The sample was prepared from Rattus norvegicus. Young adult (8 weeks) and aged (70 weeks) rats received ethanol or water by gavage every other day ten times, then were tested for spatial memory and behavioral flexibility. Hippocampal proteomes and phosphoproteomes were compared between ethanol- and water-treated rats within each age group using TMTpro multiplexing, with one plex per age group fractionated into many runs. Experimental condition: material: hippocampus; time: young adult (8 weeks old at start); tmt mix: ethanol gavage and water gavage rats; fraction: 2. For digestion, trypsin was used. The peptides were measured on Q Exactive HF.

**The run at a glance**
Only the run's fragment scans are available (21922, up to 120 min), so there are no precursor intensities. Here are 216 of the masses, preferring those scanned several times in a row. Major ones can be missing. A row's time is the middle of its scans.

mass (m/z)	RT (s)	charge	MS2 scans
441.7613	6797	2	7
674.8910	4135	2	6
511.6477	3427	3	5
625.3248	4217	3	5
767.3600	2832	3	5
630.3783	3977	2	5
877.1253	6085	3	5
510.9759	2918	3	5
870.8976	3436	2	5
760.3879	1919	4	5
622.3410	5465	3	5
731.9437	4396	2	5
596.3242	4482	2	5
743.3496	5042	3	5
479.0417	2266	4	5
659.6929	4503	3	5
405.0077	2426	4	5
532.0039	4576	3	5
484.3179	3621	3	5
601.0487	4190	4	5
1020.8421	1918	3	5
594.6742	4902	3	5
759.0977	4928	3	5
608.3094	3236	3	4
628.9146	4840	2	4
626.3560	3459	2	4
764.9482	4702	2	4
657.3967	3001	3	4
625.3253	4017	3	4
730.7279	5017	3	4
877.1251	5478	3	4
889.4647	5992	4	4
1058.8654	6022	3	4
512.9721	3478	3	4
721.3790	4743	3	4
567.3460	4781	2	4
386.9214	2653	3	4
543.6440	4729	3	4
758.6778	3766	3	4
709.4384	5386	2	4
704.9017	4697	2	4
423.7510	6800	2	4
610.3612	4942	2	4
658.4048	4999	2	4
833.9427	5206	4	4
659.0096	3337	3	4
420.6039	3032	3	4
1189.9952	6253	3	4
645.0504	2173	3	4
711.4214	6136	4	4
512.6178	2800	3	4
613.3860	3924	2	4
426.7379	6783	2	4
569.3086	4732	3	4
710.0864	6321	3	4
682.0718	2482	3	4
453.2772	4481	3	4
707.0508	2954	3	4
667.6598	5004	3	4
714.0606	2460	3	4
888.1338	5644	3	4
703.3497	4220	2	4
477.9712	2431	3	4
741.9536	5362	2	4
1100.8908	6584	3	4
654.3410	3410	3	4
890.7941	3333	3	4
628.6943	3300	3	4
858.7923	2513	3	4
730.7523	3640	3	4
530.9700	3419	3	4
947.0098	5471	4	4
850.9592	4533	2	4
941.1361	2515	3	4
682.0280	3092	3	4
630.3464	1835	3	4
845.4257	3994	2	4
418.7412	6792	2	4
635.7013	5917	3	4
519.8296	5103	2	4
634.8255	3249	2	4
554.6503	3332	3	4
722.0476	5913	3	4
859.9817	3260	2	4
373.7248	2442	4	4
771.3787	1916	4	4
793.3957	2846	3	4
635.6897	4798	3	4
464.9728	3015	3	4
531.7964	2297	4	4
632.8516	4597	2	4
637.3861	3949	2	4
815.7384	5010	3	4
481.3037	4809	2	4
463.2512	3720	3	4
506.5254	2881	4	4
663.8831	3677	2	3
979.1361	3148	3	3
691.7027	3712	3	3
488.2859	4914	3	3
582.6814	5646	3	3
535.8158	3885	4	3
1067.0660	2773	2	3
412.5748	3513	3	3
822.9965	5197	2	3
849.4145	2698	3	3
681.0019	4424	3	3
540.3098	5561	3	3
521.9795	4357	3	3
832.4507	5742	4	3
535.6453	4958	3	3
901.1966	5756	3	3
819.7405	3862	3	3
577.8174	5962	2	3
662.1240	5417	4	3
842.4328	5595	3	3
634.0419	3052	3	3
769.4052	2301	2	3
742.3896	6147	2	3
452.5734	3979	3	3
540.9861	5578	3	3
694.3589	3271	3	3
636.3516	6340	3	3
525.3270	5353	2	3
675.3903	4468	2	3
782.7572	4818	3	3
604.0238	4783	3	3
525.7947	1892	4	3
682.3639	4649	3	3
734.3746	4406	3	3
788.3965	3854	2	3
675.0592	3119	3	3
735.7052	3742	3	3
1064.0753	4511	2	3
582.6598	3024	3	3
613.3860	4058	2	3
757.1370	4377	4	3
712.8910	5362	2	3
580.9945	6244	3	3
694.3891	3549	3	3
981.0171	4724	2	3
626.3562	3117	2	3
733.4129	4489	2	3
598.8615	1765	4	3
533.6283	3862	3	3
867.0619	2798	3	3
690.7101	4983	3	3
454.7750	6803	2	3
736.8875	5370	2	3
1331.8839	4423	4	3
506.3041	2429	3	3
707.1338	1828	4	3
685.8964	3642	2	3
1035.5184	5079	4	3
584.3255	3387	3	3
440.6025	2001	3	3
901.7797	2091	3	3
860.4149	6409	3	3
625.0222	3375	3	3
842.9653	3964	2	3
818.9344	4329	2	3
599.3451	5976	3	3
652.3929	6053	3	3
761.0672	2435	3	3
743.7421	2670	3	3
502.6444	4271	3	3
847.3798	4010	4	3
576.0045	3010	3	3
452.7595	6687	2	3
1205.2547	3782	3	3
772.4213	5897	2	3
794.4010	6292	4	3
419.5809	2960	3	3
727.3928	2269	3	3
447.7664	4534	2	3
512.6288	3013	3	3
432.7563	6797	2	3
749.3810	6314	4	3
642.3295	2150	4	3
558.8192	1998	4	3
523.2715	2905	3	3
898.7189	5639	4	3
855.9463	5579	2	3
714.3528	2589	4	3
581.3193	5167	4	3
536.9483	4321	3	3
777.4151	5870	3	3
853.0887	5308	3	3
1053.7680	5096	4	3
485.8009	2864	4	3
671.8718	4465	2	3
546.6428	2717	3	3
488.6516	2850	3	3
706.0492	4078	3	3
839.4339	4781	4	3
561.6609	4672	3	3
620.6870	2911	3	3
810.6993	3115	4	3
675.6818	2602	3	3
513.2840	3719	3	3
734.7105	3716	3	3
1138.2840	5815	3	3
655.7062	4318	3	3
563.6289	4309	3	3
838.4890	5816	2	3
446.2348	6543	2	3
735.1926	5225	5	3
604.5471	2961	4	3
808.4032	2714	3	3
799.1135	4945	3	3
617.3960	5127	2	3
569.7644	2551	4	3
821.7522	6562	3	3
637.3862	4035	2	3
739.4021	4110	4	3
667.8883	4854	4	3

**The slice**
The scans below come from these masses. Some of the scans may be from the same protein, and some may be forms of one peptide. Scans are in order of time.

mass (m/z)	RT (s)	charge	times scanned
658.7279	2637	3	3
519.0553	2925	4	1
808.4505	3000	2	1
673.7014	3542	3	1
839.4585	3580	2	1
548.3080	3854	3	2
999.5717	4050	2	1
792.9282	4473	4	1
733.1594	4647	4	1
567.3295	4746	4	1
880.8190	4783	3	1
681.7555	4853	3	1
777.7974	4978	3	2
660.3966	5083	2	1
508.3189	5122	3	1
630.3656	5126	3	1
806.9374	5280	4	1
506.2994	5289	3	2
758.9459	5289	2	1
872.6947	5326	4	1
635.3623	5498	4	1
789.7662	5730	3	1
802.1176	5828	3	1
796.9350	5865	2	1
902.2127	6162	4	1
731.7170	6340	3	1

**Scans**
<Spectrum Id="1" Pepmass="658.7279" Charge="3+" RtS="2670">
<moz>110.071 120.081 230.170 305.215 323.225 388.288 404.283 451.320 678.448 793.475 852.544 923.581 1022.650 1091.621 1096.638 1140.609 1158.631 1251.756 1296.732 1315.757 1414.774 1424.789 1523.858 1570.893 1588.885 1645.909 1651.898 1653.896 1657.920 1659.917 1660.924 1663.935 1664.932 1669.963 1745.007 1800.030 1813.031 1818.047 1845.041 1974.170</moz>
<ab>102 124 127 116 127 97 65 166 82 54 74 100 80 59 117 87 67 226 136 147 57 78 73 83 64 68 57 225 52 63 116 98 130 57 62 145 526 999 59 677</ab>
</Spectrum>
Putative peptide: (tmtpro)-VTEK(tmtpro)DDQVK(tmtpro)
Estimated confidence: high, 90%
Assigned peaks: 305.215 tag ion | 404.283 b1 | 451.320 y1 | 678.448 y3 | 793.475 y4 | 1296.732 b6 | 1424.789 b7 | 1523.858 b8 | 1570.893 y8 | 1974.170 p

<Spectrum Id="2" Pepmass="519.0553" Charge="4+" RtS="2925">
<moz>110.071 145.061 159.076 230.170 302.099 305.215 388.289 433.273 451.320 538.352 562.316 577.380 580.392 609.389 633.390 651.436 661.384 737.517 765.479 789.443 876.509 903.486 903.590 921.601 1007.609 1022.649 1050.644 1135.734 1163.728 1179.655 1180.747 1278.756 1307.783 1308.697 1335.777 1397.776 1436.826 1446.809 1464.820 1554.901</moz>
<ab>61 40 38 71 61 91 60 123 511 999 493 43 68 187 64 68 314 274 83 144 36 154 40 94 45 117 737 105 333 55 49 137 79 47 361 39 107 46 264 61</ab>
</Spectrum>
Putative peptide: (tmtpro)-K(tmtpro)PSELN(deam)GEASK(tmtpro)
Estimated confidence: very high, 98%
Assigned peaks: 159.076 internal-AS | 302.099 internal-N(deam)GE | 305.215 tag ion | 451.320 y1 | 538.352 y2 | 609.389 y3 | 737.517 b1 | 903.590 b3-H2O | 921.601 b3 | 1022.649 a4 | 1050.644 b4 | 1135.734 a5 | 1163.728 b5 | 1278.756 b6 | 1307.783 a7 | 1335.777 b7 | 1436.826 a8 | 1446.809 b8-H2O | 1464.820 b8

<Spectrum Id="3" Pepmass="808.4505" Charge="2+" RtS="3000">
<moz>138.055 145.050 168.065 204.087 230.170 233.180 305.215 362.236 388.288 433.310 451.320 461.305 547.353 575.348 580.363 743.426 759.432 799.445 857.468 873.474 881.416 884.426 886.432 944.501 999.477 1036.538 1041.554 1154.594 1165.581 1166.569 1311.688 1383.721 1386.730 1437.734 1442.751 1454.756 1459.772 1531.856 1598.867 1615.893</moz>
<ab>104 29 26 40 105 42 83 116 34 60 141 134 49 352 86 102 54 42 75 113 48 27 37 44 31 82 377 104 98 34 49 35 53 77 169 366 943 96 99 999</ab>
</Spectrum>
Putative peptide: (tmtpro)-GVNPSNYEK(tmtpro)
Estimated confidence: very high, 99%
Assigned peaks: 305.215 tag ion | 362.236 b1 | 433.310 a2 | 451.320 y1 | 461.305 b2 | 547.353 a3 | 575.348 b3 | 580.363 y2 | 743.426 y3 | 759.432 b5 | 799.445 p-H2O++ | 857.468 y4 | 873.474 b6 | 944.501 y5 | 1036.538 b7 | 1041.554 y6 | 1165.581 b8 | 1615.893 p

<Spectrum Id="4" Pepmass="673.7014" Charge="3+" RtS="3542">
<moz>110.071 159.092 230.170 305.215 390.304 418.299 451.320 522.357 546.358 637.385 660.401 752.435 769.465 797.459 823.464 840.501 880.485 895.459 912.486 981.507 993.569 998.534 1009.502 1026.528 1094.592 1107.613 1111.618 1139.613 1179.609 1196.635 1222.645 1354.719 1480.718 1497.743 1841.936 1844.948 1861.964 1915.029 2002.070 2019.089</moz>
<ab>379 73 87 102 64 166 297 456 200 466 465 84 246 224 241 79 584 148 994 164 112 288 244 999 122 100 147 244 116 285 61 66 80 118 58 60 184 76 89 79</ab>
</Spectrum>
Putative peptide: (tmtpro)-IQNHDNLGWDAK(tmtpro)
Estimated confidence: very high, 99%
Assigned peaks: 110.071 imm H | 159.092 imm W | 305.215 tag ion | 390.304 a1 | 418.299 b1 | 451.320 y1 | 522.357 y2 | 546.358 b2 | 637.385 y3 | 660.401 b3 | 769.465 a4 | 797.459 b4 | 823.464 y4 | 880.485 y5 | 895.459 b5-NH3 | 912.486 b5 | 993.569 y6 | 998.534 a6 | 1009.502 b6-NH3 | 1026.528 b6 | 1107.613 y7 | 1111.618 a7 | 1139.613 b7 | 1179.609 b8-NH3 | 1196.635 b8 | 1222.645 y8 | 1480.718 b10-NH3 | 1497.743 b10 | 2019.089 p

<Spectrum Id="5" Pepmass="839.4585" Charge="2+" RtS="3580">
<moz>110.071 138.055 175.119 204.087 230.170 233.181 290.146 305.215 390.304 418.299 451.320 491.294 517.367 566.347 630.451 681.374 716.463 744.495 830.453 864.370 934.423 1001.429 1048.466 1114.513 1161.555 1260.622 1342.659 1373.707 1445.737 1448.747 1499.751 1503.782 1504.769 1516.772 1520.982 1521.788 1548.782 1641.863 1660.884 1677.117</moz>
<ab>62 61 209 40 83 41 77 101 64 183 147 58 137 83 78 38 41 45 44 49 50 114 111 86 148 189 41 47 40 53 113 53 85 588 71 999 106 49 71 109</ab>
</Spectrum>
Putative peptide: (tmtpro)-LVINSGNGTVEDR
Estimated confidence: very high, 99%
Assigned peaks: 175.119 y1 | 290.146 y2 | 305.215 tag ion | 390.304 a1 | 418.299 b1 | 517.367 b2 | 630.451 b3 | 744.495 b4 | 830.453 p-H2O++ | 934.423 y9 | 1048.466 y10 | 1161.555 y11 | 1260.622 y12

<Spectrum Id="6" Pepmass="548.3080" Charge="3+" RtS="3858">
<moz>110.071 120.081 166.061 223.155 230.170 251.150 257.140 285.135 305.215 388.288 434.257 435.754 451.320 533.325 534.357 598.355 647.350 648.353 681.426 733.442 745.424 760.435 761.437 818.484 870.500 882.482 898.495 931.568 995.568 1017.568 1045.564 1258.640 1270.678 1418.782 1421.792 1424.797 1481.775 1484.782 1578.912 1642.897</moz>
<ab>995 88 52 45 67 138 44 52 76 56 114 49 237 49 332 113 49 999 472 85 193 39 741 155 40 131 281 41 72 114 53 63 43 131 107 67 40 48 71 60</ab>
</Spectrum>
Putative peptide: (tmtpro)-EVDLHFM(ox)K(tmtpro)
Estimated confidence: very high, 99%
Assigned peaks: 110.071 imm H | 120.081 imm F | 223.155 internal-LH-CO | 251.150 internal-LH | 257.140 internal-HF-CO | 285.135 internal-HF | 305.215 tag ion | 434.257 b1 | 451.320 y1 | 533.325 b2 | 534.357 y2-CH4SO | 598.355 y2 | 648.353 b3 | 681.426 y3-CH4SO | 733.442 a4 | 745.424 y3 | 761.437 b4 | 818.484 y4-CH4SO | 870.500 a5 | 882.482 y4 | 898.495 b5 | 931.568 y5-CH4SO | 995.568 y5 | 1017.568 a6 | 1045.564 b6

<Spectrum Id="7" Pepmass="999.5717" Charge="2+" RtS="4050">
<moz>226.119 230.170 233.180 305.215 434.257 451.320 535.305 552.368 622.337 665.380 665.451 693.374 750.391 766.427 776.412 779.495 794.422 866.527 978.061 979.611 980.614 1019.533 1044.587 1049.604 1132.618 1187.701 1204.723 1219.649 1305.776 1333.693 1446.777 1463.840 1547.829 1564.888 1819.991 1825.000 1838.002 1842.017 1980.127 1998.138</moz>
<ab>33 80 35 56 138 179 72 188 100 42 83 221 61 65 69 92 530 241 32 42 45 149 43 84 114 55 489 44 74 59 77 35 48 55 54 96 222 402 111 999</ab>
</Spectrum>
Putative peptide: (tmtpro)-ETSATPQISNLTK(tmtpro)
Estimated confidence: very high, 99%
Assigned peaks: 226.119 internal-PQ | 305.215 tag ion | 434.257 b1 | 451.320 y1 | 535.305 b2 | 552.368 y2 | 622.337 b3 | 665.380 a4 | 665.451 y3 | 693.374 b4 | 766.427 a5 | 776.412 b5-H2O | 779.495 y4 | 794.422 b5 | 866.527 y5 | 979.611 y6 | 980.614 y6 isotope | 1019.533 b7 | 1132.618 b8 | 1187.701 y8-NH3 | 1204.723 y8 | 1219.649 b9 | 1305.776 y9 | 1333.693 b10 | 1446.777 b11 | 1463.840 y11 | 1547.829 b12 | 1564.888 y12 | 1998.138 p

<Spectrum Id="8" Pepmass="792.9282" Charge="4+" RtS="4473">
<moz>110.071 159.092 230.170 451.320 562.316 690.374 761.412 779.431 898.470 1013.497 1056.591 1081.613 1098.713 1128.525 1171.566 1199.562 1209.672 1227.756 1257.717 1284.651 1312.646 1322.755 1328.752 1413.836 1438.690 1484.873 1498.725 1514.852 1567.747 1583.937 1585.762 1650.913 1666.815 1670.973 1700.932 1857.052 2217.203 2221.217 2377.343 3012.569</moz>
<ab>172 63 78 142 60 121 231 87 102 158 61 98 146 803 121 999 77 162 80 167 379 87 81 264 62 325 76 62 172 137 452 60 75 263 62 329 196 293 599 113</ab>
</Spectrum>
Putative peptide: (tmtpro)-QEQAHDDAIWSVAWETNK(tmtpro)K(tmtpro)
Estimated confidence: very high, 99%
Assigned peaks: 110.071 imm H | 159.092 imm W | 451.320 y1 | 562.316 b2 | 690.374 b3 | 761.412 b4 | 898.470 b5 | 1013.497 b6 | 1098.713 y4 | 1128.525 b7 | 1171.566 a8 | 1199.562 b8 | 1227.756 y5 | 1284.651 a9 | 1312.646 b9 | 1413.836 y6 | 1484.873 y7 | 1498.725 b10 | 1567.747 b11-H2O | 1583.937 y8 | 1585.762 b11 | 1666.815 b12-H2O | 1670.973 y9 | 1857.052 y10

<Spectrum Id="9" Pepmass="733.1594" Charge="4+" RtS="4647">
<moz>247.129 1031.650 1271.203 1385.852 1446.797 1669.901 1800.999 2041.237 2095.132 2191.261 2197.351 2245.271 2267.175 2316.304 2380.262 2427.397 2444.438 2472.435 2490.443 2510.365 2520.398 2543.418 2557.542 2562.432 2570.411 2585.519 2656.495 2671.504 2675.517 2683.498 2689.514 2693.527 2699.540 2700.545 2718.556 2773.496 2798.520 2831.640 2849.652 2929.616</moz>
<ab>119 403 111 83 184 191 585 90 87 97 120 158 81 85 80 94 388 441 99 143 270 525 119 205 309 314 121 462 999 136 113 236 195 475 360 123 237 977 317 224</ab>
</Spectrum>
Putative peptide: (tmtpro)-K(tmtpro)GPAS(ph)PTRPAAPRPSEAPLLDL
Estimated confidence: high, 90%
Assigned peaks: 247.129 y2 | 1031.650 b5-H3PO4 | 1385.852 b8-H3PO4 | 1446.797 y14 | 1800.999 y17 | 2095.132 y21-H3PO4 | 2191.261 b16-H3PO4 | 2472.435 b19-H3PO4 | 2570.411 b19 | 2585.519 b20-H3PO4 | 2683.498 b20 | 2700.545 b21-H3PO4 | 2798.520 b21 | 2929.616 p

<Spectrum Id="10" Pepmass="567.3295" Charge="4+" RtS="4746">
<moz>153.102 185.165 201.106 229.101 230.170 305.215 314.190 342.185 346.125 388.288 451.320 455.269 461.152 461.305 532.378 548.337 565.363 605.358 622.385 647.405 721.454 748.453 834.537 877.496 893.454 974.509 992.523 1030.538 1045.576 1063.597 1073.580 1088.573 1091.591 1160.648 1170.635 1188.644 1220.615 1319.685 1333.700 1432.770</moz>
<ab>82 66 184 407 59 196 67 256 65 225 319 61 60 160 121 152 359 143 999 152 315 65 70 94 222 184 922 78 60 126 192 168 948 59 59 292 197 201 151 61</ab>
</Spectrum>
Putative peptide: VK(tmtpro)DTEDVPMILVGNK(tmtpro)
Estimated confidence: very high, 99%
Assigned peaks: 201.106 internal-PM-CO | 229.101 internal-PM | 305.215 tag ion | 342.185 internal-PMI | 346.125 internal-DTE | 451.320 y1 | 455.269 internal-PMIL | 461.152 internal-DTED | 532.378 b2 | 548.337 y2-NH3 | 565.363 y2 | 605.358 y3-NH3 | 622.385 y3 | 647.405 b3 | 721.454 y4 | 748.453 b4 | 834.537 y5 | 877.496 b5 | 974.509 b6-H2O | 992.523 b6 | 1063.597 a7 | 1073.580 b7-H2O | 1091.591 b7 | 1160.648 a8 | 1170.635 b8-H2O | 1188.644 b8 | 1319.685 b9 | 1432.770 b10

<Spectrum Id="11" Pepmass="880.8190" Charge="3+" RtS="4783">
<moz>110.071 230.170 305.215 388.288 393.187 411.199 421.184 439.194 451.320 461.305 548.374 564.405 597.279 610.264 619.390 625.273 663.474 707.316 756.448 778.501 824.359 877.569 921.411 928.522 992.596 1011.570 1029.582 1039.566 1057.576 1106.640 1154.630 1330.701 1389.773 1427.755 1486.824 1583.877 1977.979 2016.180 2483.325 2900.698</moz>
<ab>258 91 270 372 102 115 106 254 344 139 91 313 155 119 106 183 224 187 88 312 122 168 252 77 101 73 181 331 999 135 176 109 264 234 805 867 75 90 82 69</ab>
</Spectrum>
Putative peptide: ETAHWK(tmtpro)PPPWNDVDVLK(tmtpro)
Estimated confidence: very high, 99%
Assigned peaks: 110.071 imm H | 305.215 tag ion | 411.199 a4 | 421.184 b4-H2O | 439.194 b4 | 451.320 y1 | 564.405 y2 | 597.279 a5 | 610.264 internal-PPWND | 619.390 internal-WK(tmtpro) | 625.273 b5 | 663.474 y3 | 707.316 internal-PPPWND | 756.448 internal-HWK(tmtpro) | 778.501 y4 | 877.569 y5 | 992.596 y6 | 1029.582 a6 | 1039.566 b6-H2O | 1057.576 b6 | 1106.640 y7 | 1154.630 b7 | 1389.773 y9 | 1486.824 y10 | 1583.877 y11 | 1977.979 b14 | 2016.180 y12

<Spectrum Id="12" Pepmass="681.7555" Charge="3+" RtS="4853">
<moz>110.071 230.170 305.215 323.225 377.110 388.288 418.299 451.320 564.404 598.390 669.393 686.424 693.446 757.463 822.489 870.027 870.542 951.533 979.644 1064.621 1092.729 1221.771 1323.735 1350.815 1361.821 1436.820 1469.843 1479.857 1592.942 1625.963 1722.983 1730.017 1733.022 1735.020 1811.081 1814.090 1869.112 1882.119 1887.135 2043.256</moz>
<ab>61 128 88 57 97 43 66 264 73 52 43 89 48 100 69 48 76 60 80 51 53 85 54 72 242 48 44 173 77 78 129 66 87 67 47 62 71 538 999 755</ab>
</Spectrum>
Putative peptide: (tmtpro)-IK(tmtpro)ELEEELK(tmtpro)
Estimated confidence: very high, 99%
Assigned peaks: 305.215 tag ion | 418.299 b1 | 451.320 y1 | 564.404 y2 | 693.446 y3 | 822.489 y4 | 951.533 y5 | 979.644 b3 | 1064.621 y6 | 1092.729 b4 | 1221.771 b5 | 1350.815 b6 | 1479.857 b7 | 1592.942 b8 | 1625.963 y8 | 2043.256 p

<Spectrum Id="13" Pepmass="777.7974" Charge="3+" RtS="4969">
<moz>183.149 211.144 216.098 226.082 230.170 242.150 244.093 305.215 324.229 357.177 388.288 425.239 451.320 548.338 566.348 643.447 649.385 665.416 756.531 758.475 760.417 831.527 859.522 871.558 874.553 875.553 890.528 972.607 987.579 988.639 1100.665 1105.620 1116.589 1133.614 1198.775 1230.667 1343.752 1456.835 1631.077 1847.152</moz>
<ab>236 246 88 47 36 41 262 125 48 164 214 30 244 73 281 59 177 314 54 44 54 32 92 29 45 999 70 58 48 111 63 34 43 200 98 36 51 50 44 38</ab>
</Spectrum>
Putative peptide: NELQTDK(tmtpro)PIIPLVDK(tmtpro)
Estimated confidence: very high, 99%
Assigned peaks: 183.149 internal-PI-CO | 211.144 internal-PI | 216.098 a2 | 226.082 b2-H2O | 242.150 internal-LQ | 244.093 b2 | 305.215 tag ion | 324.229 internal-PII | 357.177 b3 | 425.239 internal-PLVD | 451.320 y1 | 548.338 y2-H2O | 566.348 y2 | 643.447 internal-K(tmtpro)PI | 649.385 internal-TDK(tmtpro) | 665.416 y3 | 756.531 internal-K(tmtpro)PII | 758.475 internal-DK(tmtpro)PI | 875.553 y5 | 988.639 y6 | 1100.665 y14-NH3++ | 1105.620 a7 | 1116.589 b7-NH3 | 1133.614 b7 | 1198.775 y8 | 1230.667 b8 | 1343.752 b9 | 1456.835 b10 | 1631.077 y9 | 1847.152 y11

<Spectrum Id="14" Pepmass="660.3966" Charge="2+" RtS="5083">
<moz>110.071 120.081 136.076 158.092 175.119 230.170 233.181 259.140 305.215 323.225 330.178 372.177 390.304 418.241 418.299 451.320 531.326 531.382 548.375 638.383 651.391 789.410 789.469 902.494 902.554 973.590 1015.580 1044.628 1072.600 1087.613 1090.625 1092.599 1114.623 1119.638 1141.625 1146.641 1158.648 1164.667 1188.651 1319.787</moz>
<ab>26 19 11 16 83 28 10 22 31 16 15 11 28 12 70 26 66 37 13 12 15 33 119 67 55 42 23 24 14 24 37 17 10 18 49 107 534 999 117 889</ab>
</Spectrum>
Putative peptide: (tmtpro)-LIEELAATR
Estimated confidence: very high, 99%
Assigned peaks: 158.092 y1-NH3 | 175.119 y1 | 259.140 y2-NH3 | 305.215 tag ion | 330.178 y3-NH3 | 390.304 a1 | 418.241 y4 | 418.299 b1 | 531.326 y5 | 531.382 b2 | 651.391 p-H2O++ | 789.410 y7 | 789.469 b4 | 902.494 y8 | 902.554 b5 | 973.590 b6 | 1044.628 b7 | 1319.787 p

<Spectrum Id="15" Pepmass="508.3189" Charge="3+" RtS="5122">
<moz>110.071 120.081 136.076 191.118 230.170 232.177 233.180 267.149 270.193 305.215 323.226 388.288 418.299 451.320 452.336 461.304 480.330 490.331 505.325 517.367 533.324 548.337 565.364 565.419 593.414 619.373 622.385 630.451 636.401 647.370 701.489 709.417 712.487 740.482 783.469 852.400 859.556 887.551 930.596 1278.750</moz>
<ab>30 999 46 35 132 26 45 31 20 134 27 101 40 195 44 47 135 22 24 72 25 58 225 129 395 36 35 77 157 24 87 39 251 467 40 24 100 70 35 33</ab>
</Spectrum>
Putative peptide: RIPILFFANK(tmtpro)
Estimated confidence: very high, 99%
Assigned peaks: 120.081 imm F | 270.193 b2 | 305.215 tag ion | 451.320 y1 | 452.336 a4 | 480.330 b4 | 548.337 y2-NH3 | 565.364 y2 | 565.419 a5 | 593.414 b5 | 619.373 y3-NH3 | 636.401 y3 | 712.487 a6 | 740.482 b6 | 783.469 y4 | 859.556 a7 | 887.551 b7

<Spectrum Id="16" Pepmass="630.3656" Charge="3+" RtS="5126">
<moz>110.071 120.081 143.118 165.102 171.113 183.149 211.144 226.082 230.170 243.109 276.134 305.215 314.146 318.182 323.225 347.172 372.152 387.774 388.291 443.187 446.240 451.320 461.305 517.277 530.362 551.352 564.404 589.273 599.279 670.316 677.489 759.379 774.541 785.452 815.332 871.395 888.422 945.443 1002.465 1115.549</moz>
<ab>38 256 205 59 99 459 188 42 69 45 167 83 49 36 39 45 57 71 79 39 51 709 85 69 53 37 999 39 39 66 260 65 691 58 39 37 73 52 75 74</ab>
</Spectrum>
Putative peptide: not identified

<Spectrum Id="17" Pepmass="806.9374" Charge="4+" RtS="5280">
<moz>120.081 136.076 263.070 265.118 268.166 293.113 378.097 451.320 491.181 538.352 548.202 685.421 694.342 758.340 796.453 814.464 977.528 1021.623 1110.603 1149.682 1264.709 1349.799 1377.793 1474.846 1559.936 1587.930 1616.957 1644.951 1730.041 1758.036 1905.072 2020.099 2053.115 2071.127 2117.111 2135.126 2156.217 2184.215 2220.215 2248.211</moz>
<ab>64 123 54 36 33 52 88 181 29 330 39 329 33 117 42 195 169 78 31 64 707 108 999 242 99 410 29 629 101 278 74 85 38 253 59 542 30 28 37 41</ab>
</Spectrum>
Putative peptide: (tmtpro)-IRPGGVHQDLPLGLM(ox)DDIYEFSK(tmtpro)
Estimated confidence: very high, 98%
Assigned peaks: 120.081 imm F | 136.076 imm Y | 263.070 internal-M(ox)D | 265.118 internal-YE-CO | 268.166 internal-PLG | 293.113 internal-YE | 378.097 internal-M(ox)DD | 451.320 y1 | 491.181 internal-LM(ox)DD | 538.352 y2 | 685.421 y3 | 796.453 y4-H2O | 814.464 y4 | 977.528 y5 | 1021.623 b7 | 1149.682 b8 | 1264.709 b9 | 1349.799 a10 | 1377.793 b10 | 1474.846 b11 | 1559.936 a12 | 1587.930 b12 | 1616.957 a13 | 1644.951 b13 | 1730.041 a14 | 1758.036 b14 | 1905.072 b15 | 2020.099 b16 | 2071.127 b17-CH4SO | 2117.111 b17-H2O | 2135.126 b17 | 2184.215 b18-CH4SO | 2220.215 a18 | 2248.211 b18

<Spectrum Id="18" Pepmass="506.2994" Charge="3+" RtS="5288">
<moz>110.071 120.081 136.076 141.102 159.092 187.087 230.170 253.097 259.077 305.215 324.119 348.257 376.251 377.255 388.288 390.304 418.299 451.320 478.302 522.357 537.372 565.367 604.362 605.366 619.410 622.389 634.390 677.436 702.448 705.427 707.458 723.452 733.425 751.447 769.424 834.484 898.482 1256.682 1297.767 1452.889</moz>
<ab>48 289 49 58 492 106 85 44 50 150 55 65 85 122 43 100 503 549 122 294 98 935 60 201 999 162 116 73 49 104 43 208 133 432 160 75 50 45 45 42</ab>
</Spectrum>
Putative peptide: (tmtpro)-LFWM(ox)PAK(tmtpro)
Estimated confidence: very high, 99%
Assigned peaks: 120.081 imm F | 159.092 imm W | 305.215 tag ion | 390.304 a1 | 418.299 b1 | 451.320 y1 | 522.357 y2 | 537.372 a2 | 565.367 b2 | 619.410 y3 | 702.448 y4-CH4SO | 723.452 a3 | 751.447 b3 | 834.484 b4-CH4SO | 898.482 b4

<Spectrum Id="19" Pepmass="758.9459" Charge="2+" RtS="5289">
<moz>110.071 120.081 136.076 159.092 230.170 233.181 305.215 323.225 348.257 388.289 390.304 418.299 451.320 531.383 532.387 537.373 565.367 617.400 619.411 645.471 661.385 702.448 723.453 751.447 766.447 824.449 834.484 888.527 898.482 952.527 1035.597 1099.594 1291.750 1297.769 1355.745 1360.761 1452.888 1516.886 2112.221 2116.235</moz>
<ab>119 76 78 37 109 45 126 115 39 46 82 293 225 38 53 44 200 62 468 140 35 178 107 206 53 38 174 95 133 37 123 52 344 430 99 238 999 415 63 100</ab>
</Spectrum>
The same neutral mass as scan 18, at another charge and at about the same time. Recurring here: scan 18's b1, b2, b3, b4, y1 and y3.
Putative peptide: (tmtpro)-LFWM(ox)PAK(tmtpro)
Estimated confidence: very high, 99%
Assigned peaks: 120.081 imm F | 159.092 imm W | 305.215 tag ion | 390.304 a1 | 418.299 b1 | 451.320 y1 | 537.373 a2 | 565.367 b2 | 619.411 y3 | 702.448 y4-CH4SO | 723.453 a3 | 751.447 b3 | 766.447 y4 | 834.484 b4-CH4SO | 888.527 y5-CH4SO | 898.482 b4 | 952.527 y5 | 1035.597 y6-CH4SO | 1099.594 y6 | 1516.886 p

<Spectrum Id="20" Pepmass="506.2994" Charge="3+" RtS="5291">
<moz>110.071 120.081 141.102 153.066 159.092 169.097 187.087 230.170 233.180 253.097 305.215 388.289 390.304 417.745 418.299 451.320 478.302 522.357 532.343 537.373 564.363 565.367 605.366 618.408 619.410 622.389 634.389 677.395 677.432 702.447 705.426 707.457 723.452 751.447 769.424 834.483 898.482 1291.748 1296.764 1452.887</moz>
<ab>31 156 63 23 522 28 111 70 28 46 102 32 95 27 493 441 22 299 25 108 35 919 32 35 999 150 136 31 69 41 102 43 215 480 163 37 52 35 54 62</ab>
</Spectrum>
The same precursor as scan 18 and at about the same time. Recurring here: that scan's b1, b2, b3, b4, y1, y2 and y3.
Putative peptide: (tmtpro)-LFWM(ox)PAK(tmtpro)
Estimated confidence: very high, 99%
Assigned peaks: 120.081 imm F | 141.102 internal-PA-CO | 159.092 imm W | 169.097 internal-PA | 305.215 tag ion | 390.304 a1 | 418.299 b1 | 451.320 y1 | 522.357 y2 | 537.373 a2 | 565.367 b2 | 619.410 y3 | 702.447 y4-CH4SO | 723.452 a3 | 751.447 b3 | 834.483 b4-CH4SO | 898.482 b4

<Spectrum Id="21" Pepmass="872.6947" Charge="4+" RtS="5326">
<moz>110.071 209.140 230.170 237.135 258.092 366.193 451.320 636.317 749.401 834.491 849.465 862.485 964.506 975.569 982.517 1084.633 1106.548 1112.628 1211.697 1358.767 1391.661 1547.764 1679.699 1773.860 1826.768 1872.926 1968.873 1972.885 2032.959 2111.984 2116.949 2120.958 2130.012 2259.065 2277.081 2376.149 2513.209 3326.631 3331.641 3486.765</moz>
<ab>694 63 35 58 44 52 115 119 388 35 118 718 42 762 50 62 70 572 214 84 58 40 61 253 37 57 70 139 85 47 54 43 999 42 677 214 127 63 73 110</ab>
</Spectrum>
Putative peptide: (tmtpro)-DSELLIHVFPC(cam)VPERPGMPC(cam)PGEDK(tmtpro)
Estimated confidence: very high, 99%
Assigned peaks: 110.071 imm H | 209.140 internal-HV-CO | 237.135 internal-HV | 258.092 internal-PC(cam) | 451.320 y1 | 636.317 b3 | 749.401 b4 | 834.491 a5 | 849.465 y5 | 862.485 b5 | 975.569 b6 | 1084.633 a7 | 1106.548 y7 | 1112.628 b7 | 1211.697 b8 | 1358.767 b9 | 1391.661 y10 | 1547.764 y11 | 1773.860 y13 | 1872.926 y14 | 2032.959 y15 | 2111.984 y16-H2O | 2130.012 y16 | 2259.065 y17-H2O | 2277.081 y17 | 2376.149 y18 | 2513.209 y19

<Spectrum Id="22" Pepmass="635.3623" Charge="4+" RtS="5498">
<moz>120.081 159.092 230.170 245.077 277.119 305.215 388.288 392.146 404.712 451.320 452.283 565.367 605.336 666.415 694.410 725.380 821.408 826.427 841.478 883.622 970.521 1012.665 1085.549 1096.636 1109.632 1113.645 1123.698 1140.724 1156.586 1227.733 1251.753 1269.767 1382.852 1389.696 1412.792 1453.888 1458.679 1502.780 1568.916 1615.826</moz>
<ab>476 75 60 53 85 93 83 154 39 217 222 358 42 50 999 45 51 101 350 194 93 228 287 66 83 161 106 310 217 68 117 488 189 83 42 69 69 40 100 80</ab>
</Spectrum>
Putative peptide: (tmtpro)-FIEFEDALEQEK(tmtpro)K(tmtpro)
Estimated confidence: very high, 99%
Assigned peaks: 120.081 imm F | 245.077 internal-ED | 277.119 internal-EF | 305.215 tag ion | 392.146 internal-FED | 451.320 y1 | 452.283 b1 | 565.367 b2 | 666.415 a3 | 694.410 b3 | 841.478 b4 | 883.622 y2 | 970.521 b5 | 1012.665 y3 | 1085.549 b6 | 1123.698 y4-NH3 | 1140.724 y4 | 1156.586 b7 | 1251.753 y5-H2O | 1269.767 y5 | 1382.852 y6 | 1453.888 y7 | 1568.916 y8

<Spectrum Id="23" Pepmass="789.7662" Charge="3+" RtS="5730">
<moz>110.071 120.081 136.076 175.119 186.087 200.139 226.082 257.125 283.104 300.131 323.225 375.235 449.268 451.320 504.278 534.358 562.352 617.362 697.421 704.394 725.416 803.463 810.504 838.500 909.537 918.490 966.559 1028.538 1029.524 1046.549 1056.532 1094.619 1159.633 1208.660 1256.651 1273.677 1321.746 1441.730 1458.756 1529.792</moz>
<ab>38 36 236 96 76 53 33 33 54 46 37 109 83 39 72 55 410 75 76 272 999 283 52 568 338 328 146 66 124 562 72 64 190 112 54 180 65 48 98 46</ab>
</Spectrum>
Putative peptide: (tmtpro)-GSIYLAGQNIQDVSLESLR
Estimated confidence: very high, 99%
Assigned peaks: 136.076 imm Y | 175.119 y1 | 186.087 internal-GQ | 257.125 internal-AGQ | 300.131 internal-GQN | 375.235 y3 | 449.268 b2 | 504.278 y4 | 534.358 a3 | 562.352 b3 | 617.362 y5 | 697.421 a4 | 704.394 y6 | 725.416 b4 | 803.463 y7 | 810.504 a5 | 838.500 b5 | 909.537 b6 | 918.490 y8 | 966.559 b7 | 1028.538 y9-H2O | 1029.524 y9-NH3 | 1046.549 y9 | 1094.619 b8 | 1159.633 y10 | 1208.660 b9 | 1256.651 y11-NH3 | 1273.677 y11 | 1321.746 b10 | 1441.730 y13-NH3 | 1458.756 y13 | 1529.792 y14

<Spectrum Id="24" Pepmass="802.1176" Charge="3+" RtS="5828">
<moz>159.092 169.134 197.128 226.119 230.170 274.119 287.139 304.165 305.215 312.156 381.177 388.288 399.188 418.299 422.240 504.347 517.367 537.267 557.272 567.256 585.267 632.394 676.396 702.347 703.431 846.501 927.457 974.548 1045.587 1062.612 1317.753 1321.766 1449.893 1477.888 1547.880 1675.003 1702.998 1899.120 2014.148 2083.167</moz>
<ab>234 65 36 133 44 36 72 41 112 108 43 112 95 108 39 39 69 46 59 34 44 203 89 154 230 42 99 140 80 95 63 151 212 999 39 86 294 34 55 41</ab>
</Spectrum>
Putative peptide: (tmtpro)-LVDAVGDAK(tmtpro)PQPVDSWV
Estimated confidence: very high, 99%
Assigned peaks: 159.092 imm W | 169.134 internal-PV-CO | 197.128 internal-PV | 226.119 internal-PQ | 274.119 internal-SW | 304.165 y2 | 305.215 tag ion | 312.156 internal-PVD | 399.188 internal-PVDS | 418.299 b1 | 422.240 internal-PQPV | 504.347 internal-AK(tmtpro) | 517.367 b2 | 537.267 internal-PQPVD | 585.267 internal-PVDSW | 632.394 b3 | 676.396 internal-GDAK(tmtpro) | 702.347 y6 | 703.431 b4 | 927.457 y8 | 974.548 b7 | 1045.587 b8 | 1449.893 a9 | 1477.888 b9 | 1675.003 a11 | 1702.998 b11 | 1899.120 b13 | 2014.148 b14 | 2083.167 b15-H2O

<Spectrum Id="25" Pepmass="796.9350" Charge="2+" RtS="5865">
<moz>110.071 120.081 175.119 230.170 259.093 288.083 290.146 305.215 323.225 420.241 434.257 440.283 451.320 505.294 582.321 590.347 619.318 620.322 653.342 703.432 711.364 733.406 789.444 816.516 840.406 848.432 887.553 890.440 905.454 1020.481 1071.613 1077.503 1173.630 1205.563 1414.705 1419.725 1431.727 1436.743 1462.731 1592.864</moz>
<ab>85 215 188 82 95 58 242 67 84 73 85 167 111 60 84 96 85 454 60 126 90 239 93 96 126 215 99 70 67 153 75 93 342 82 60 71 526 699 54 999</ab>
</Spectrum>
Putative peptide: (tmtpro)-DGLILALGMDDR
Estimated confidence: very high, 99%
Assigned peaks: 175.119 y1 | 290.146 y2 | 305.215 tag ion | 420.241 b1 | 590.347 b3 | 703.432 b4 | 816.516 b5 | 887.553 b6 | 890.440 y8 | 1173.630 y11 | 1592.864 p

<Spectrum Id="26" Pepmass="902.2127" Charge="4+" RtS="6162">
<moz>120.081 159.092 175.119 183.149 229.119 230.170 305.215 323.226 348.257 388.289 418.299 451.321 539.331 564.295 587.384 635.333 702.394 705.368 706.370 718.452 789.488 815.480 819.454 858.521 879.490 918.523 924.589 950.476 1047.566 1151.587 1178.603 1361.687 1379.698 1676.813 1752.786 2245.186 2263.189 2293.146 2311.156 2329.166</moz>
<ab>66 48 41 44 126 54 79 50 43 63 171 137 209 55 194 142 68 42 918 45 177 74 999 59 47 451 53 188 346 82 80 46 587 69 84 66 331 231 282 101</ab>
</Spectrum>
Putative peptide: unassigned

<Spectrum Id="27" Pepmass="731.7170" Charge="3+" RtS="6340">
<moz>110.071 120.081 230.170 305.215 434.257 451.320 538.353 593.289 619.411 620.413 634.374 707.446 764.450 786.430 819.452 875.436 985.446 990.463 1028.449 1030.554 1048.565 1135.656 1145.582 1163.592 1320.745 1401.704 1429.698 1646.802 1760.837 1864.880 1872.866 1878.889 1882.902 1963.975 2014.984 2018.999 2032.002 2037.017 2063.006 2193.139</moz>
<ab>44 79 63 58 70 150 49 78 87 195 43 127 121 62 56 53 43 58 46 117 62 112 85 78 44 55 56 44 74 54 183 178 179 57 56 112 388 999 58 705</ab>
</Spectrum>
Putative peptide: (tmtpro)-ELSWLDDLMPESK(tmtpro) and a sodium ion in place of a proton (+21.982 Da), position not fixed by the fragments
Estimated confidence: high, 90%
Assigned peaks: 305.215 tag ion | 434.257 b1 | 451.320 y1 | 538.353 y2 | 634.374 b3 | 764.450 y4 | 1030.554 b6-H2O | 1048.565 b6 | 1145.582 y7 | 1401.704 a9 | 1429.698 b9 | 1646.802 y11 | 2193.139 p

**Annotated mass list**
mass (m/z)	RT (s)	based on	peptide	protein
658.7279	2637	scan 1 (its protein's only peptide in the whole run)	(tmtpro)-VTEK(tmtpro)DDQVK(tmtpro)	Snx13 (rests on one peptide)
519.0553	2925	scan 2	(tmtpro)-K(tmtpro)PSELN(deam)GEASK(tmtpro)	Cd44
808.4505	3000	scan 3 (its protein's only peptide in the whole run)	(tmtpro)-GVNPSNYEK(tmtpro)	Adprh (rests on one peptide)
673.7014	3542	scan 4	(tmtpro)-IQNHDNLGWDAK(tmtpro)	Abcb7
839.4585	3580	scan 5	(tmtpro)-LVINSGNGTVEDR	Cd44
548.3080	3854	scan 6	(tmtpro)-EVDLHFM(ox)K(tmtpro)	Slc4a10
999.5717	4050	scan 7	(tmtpro)-ETSATPQISNLTK(tmtpro)	Clip1
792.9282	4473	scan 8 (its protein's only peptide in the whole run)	(tmtpro)-QEQAHDDAIWSVAWETNK(tmtpro)K(tmtpro)	Skic8 (rests on one peptide)
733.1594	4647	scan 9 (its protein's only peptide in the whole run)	(tmtpro)-K(tmtpro)GPAS(ph)PTRPAAPRPSEAPLLDL	Dnm1 (rests on one peptide)
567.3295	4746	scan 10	VK(tmtpro)DTEDVPMILVGNK(tmtpro)	Rap1a
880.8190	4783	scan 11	ETAHWK(tmtpro)PPPWNDVDVLK(tmtpro)	Ndufs2
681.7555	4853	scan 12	(tmtpro)-IK(tmtpro)ELEEELK(tmtpro)	Mapk8ip3
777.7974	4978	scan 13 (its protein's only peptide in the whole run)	NELQTDK(tmtpro)PIIPLVDK(tmtpro)	Armt1 (rests on one peptide)
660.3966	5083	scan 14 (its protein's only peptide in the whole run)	(tmtpro)-LIEELAATR	Herc1 (rests on one peptide)
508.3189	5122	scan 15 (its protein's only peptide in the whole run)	RIPILFFANK(tmtpro)	Arl6 (rests on one peptide)
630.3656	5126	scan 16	unassigned	-
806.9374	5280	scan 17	(tmtpro)-IRPGGVHQDLPLGLM(ox)DDIYEFSK(tmtpro)	Ndufs2
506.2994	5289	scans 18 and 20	(tmtpro)-LFWM(ox)PAK(tmtpro)	Slc4a10
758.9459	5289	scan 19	(tmtpro)-LFWM(ox)PAK(tmtpro)	Slc4a10
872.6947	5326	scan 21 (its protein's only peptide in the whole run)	(tmtpro)-DSELLIHVFPC(cam)VPERPGMPC(cam)PGEDK(tmtpro)	Prkci (rests on one peptide)
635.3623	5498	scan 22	(tmtpro)-FIEFEDALEQEK(tmtpro)K(tmtpro)	Mapk8ip3
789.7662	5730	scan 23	(tmtpro)-GSIYLAGQNIQDVSLESLR	Abcb7
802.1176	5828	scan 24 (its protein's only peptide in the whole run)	(tmtpro)-LVDAVGDAK(tmtpro)PQPVDSWV	RCG36779 (A6JSG8) (rests on one peptide)
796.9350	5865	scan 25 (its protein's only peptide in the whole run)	(tmtpro)-DGLILALGMDDR	Dcc (rests on one peptide)
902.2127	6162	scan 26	unassigned	-
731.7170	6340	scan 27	(tmtpro)-ELSWLDDLMPESK(tmtpro) + a sodium ion in place of a proton (+21.982 Da) (site open)	Slc4a10 (or a close relative)

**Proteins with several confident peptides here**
- Scans 2 and 5: 2 peptides of CD44 antigen (Cd44, P26051). These scans cover residues 443-466 of its 503 residues.
- Scans 4 and 23: 2 peptides of Iron-sulfur clusters transporter ABCB7, mitochondrial (Abcb7, Q704E8). These scans cover residues 527-545 and 712-723 of its 752 residues.
- Scans 6, 18, 19, 20 and 27: 3 peptides of Sodium-driven chloride bicarbonate exchanger (Slc4a10, Q80ZA5). These scans cover residues 315-322, 960-966 and 1030-1042 of its 1117 residues. 1 of the peptides could also come from a close relative.
- Scans 11 and 17: 2 peptides of NADH dehydrogenase [ubiquinone] iron-sulfur protein 2, mitochondrial (Ndufs2, Q641Y2). These scans cover residues 57-73 and 227-249 of its 463 residues.
- Scans 12 and 22: 2 peptides of C-Jun-amino-terminal kinase-interacting protein 3 (Mapk8ip3, E9PSK7). These scans cover residues 108-120 and 471-479 of its 1322 residues.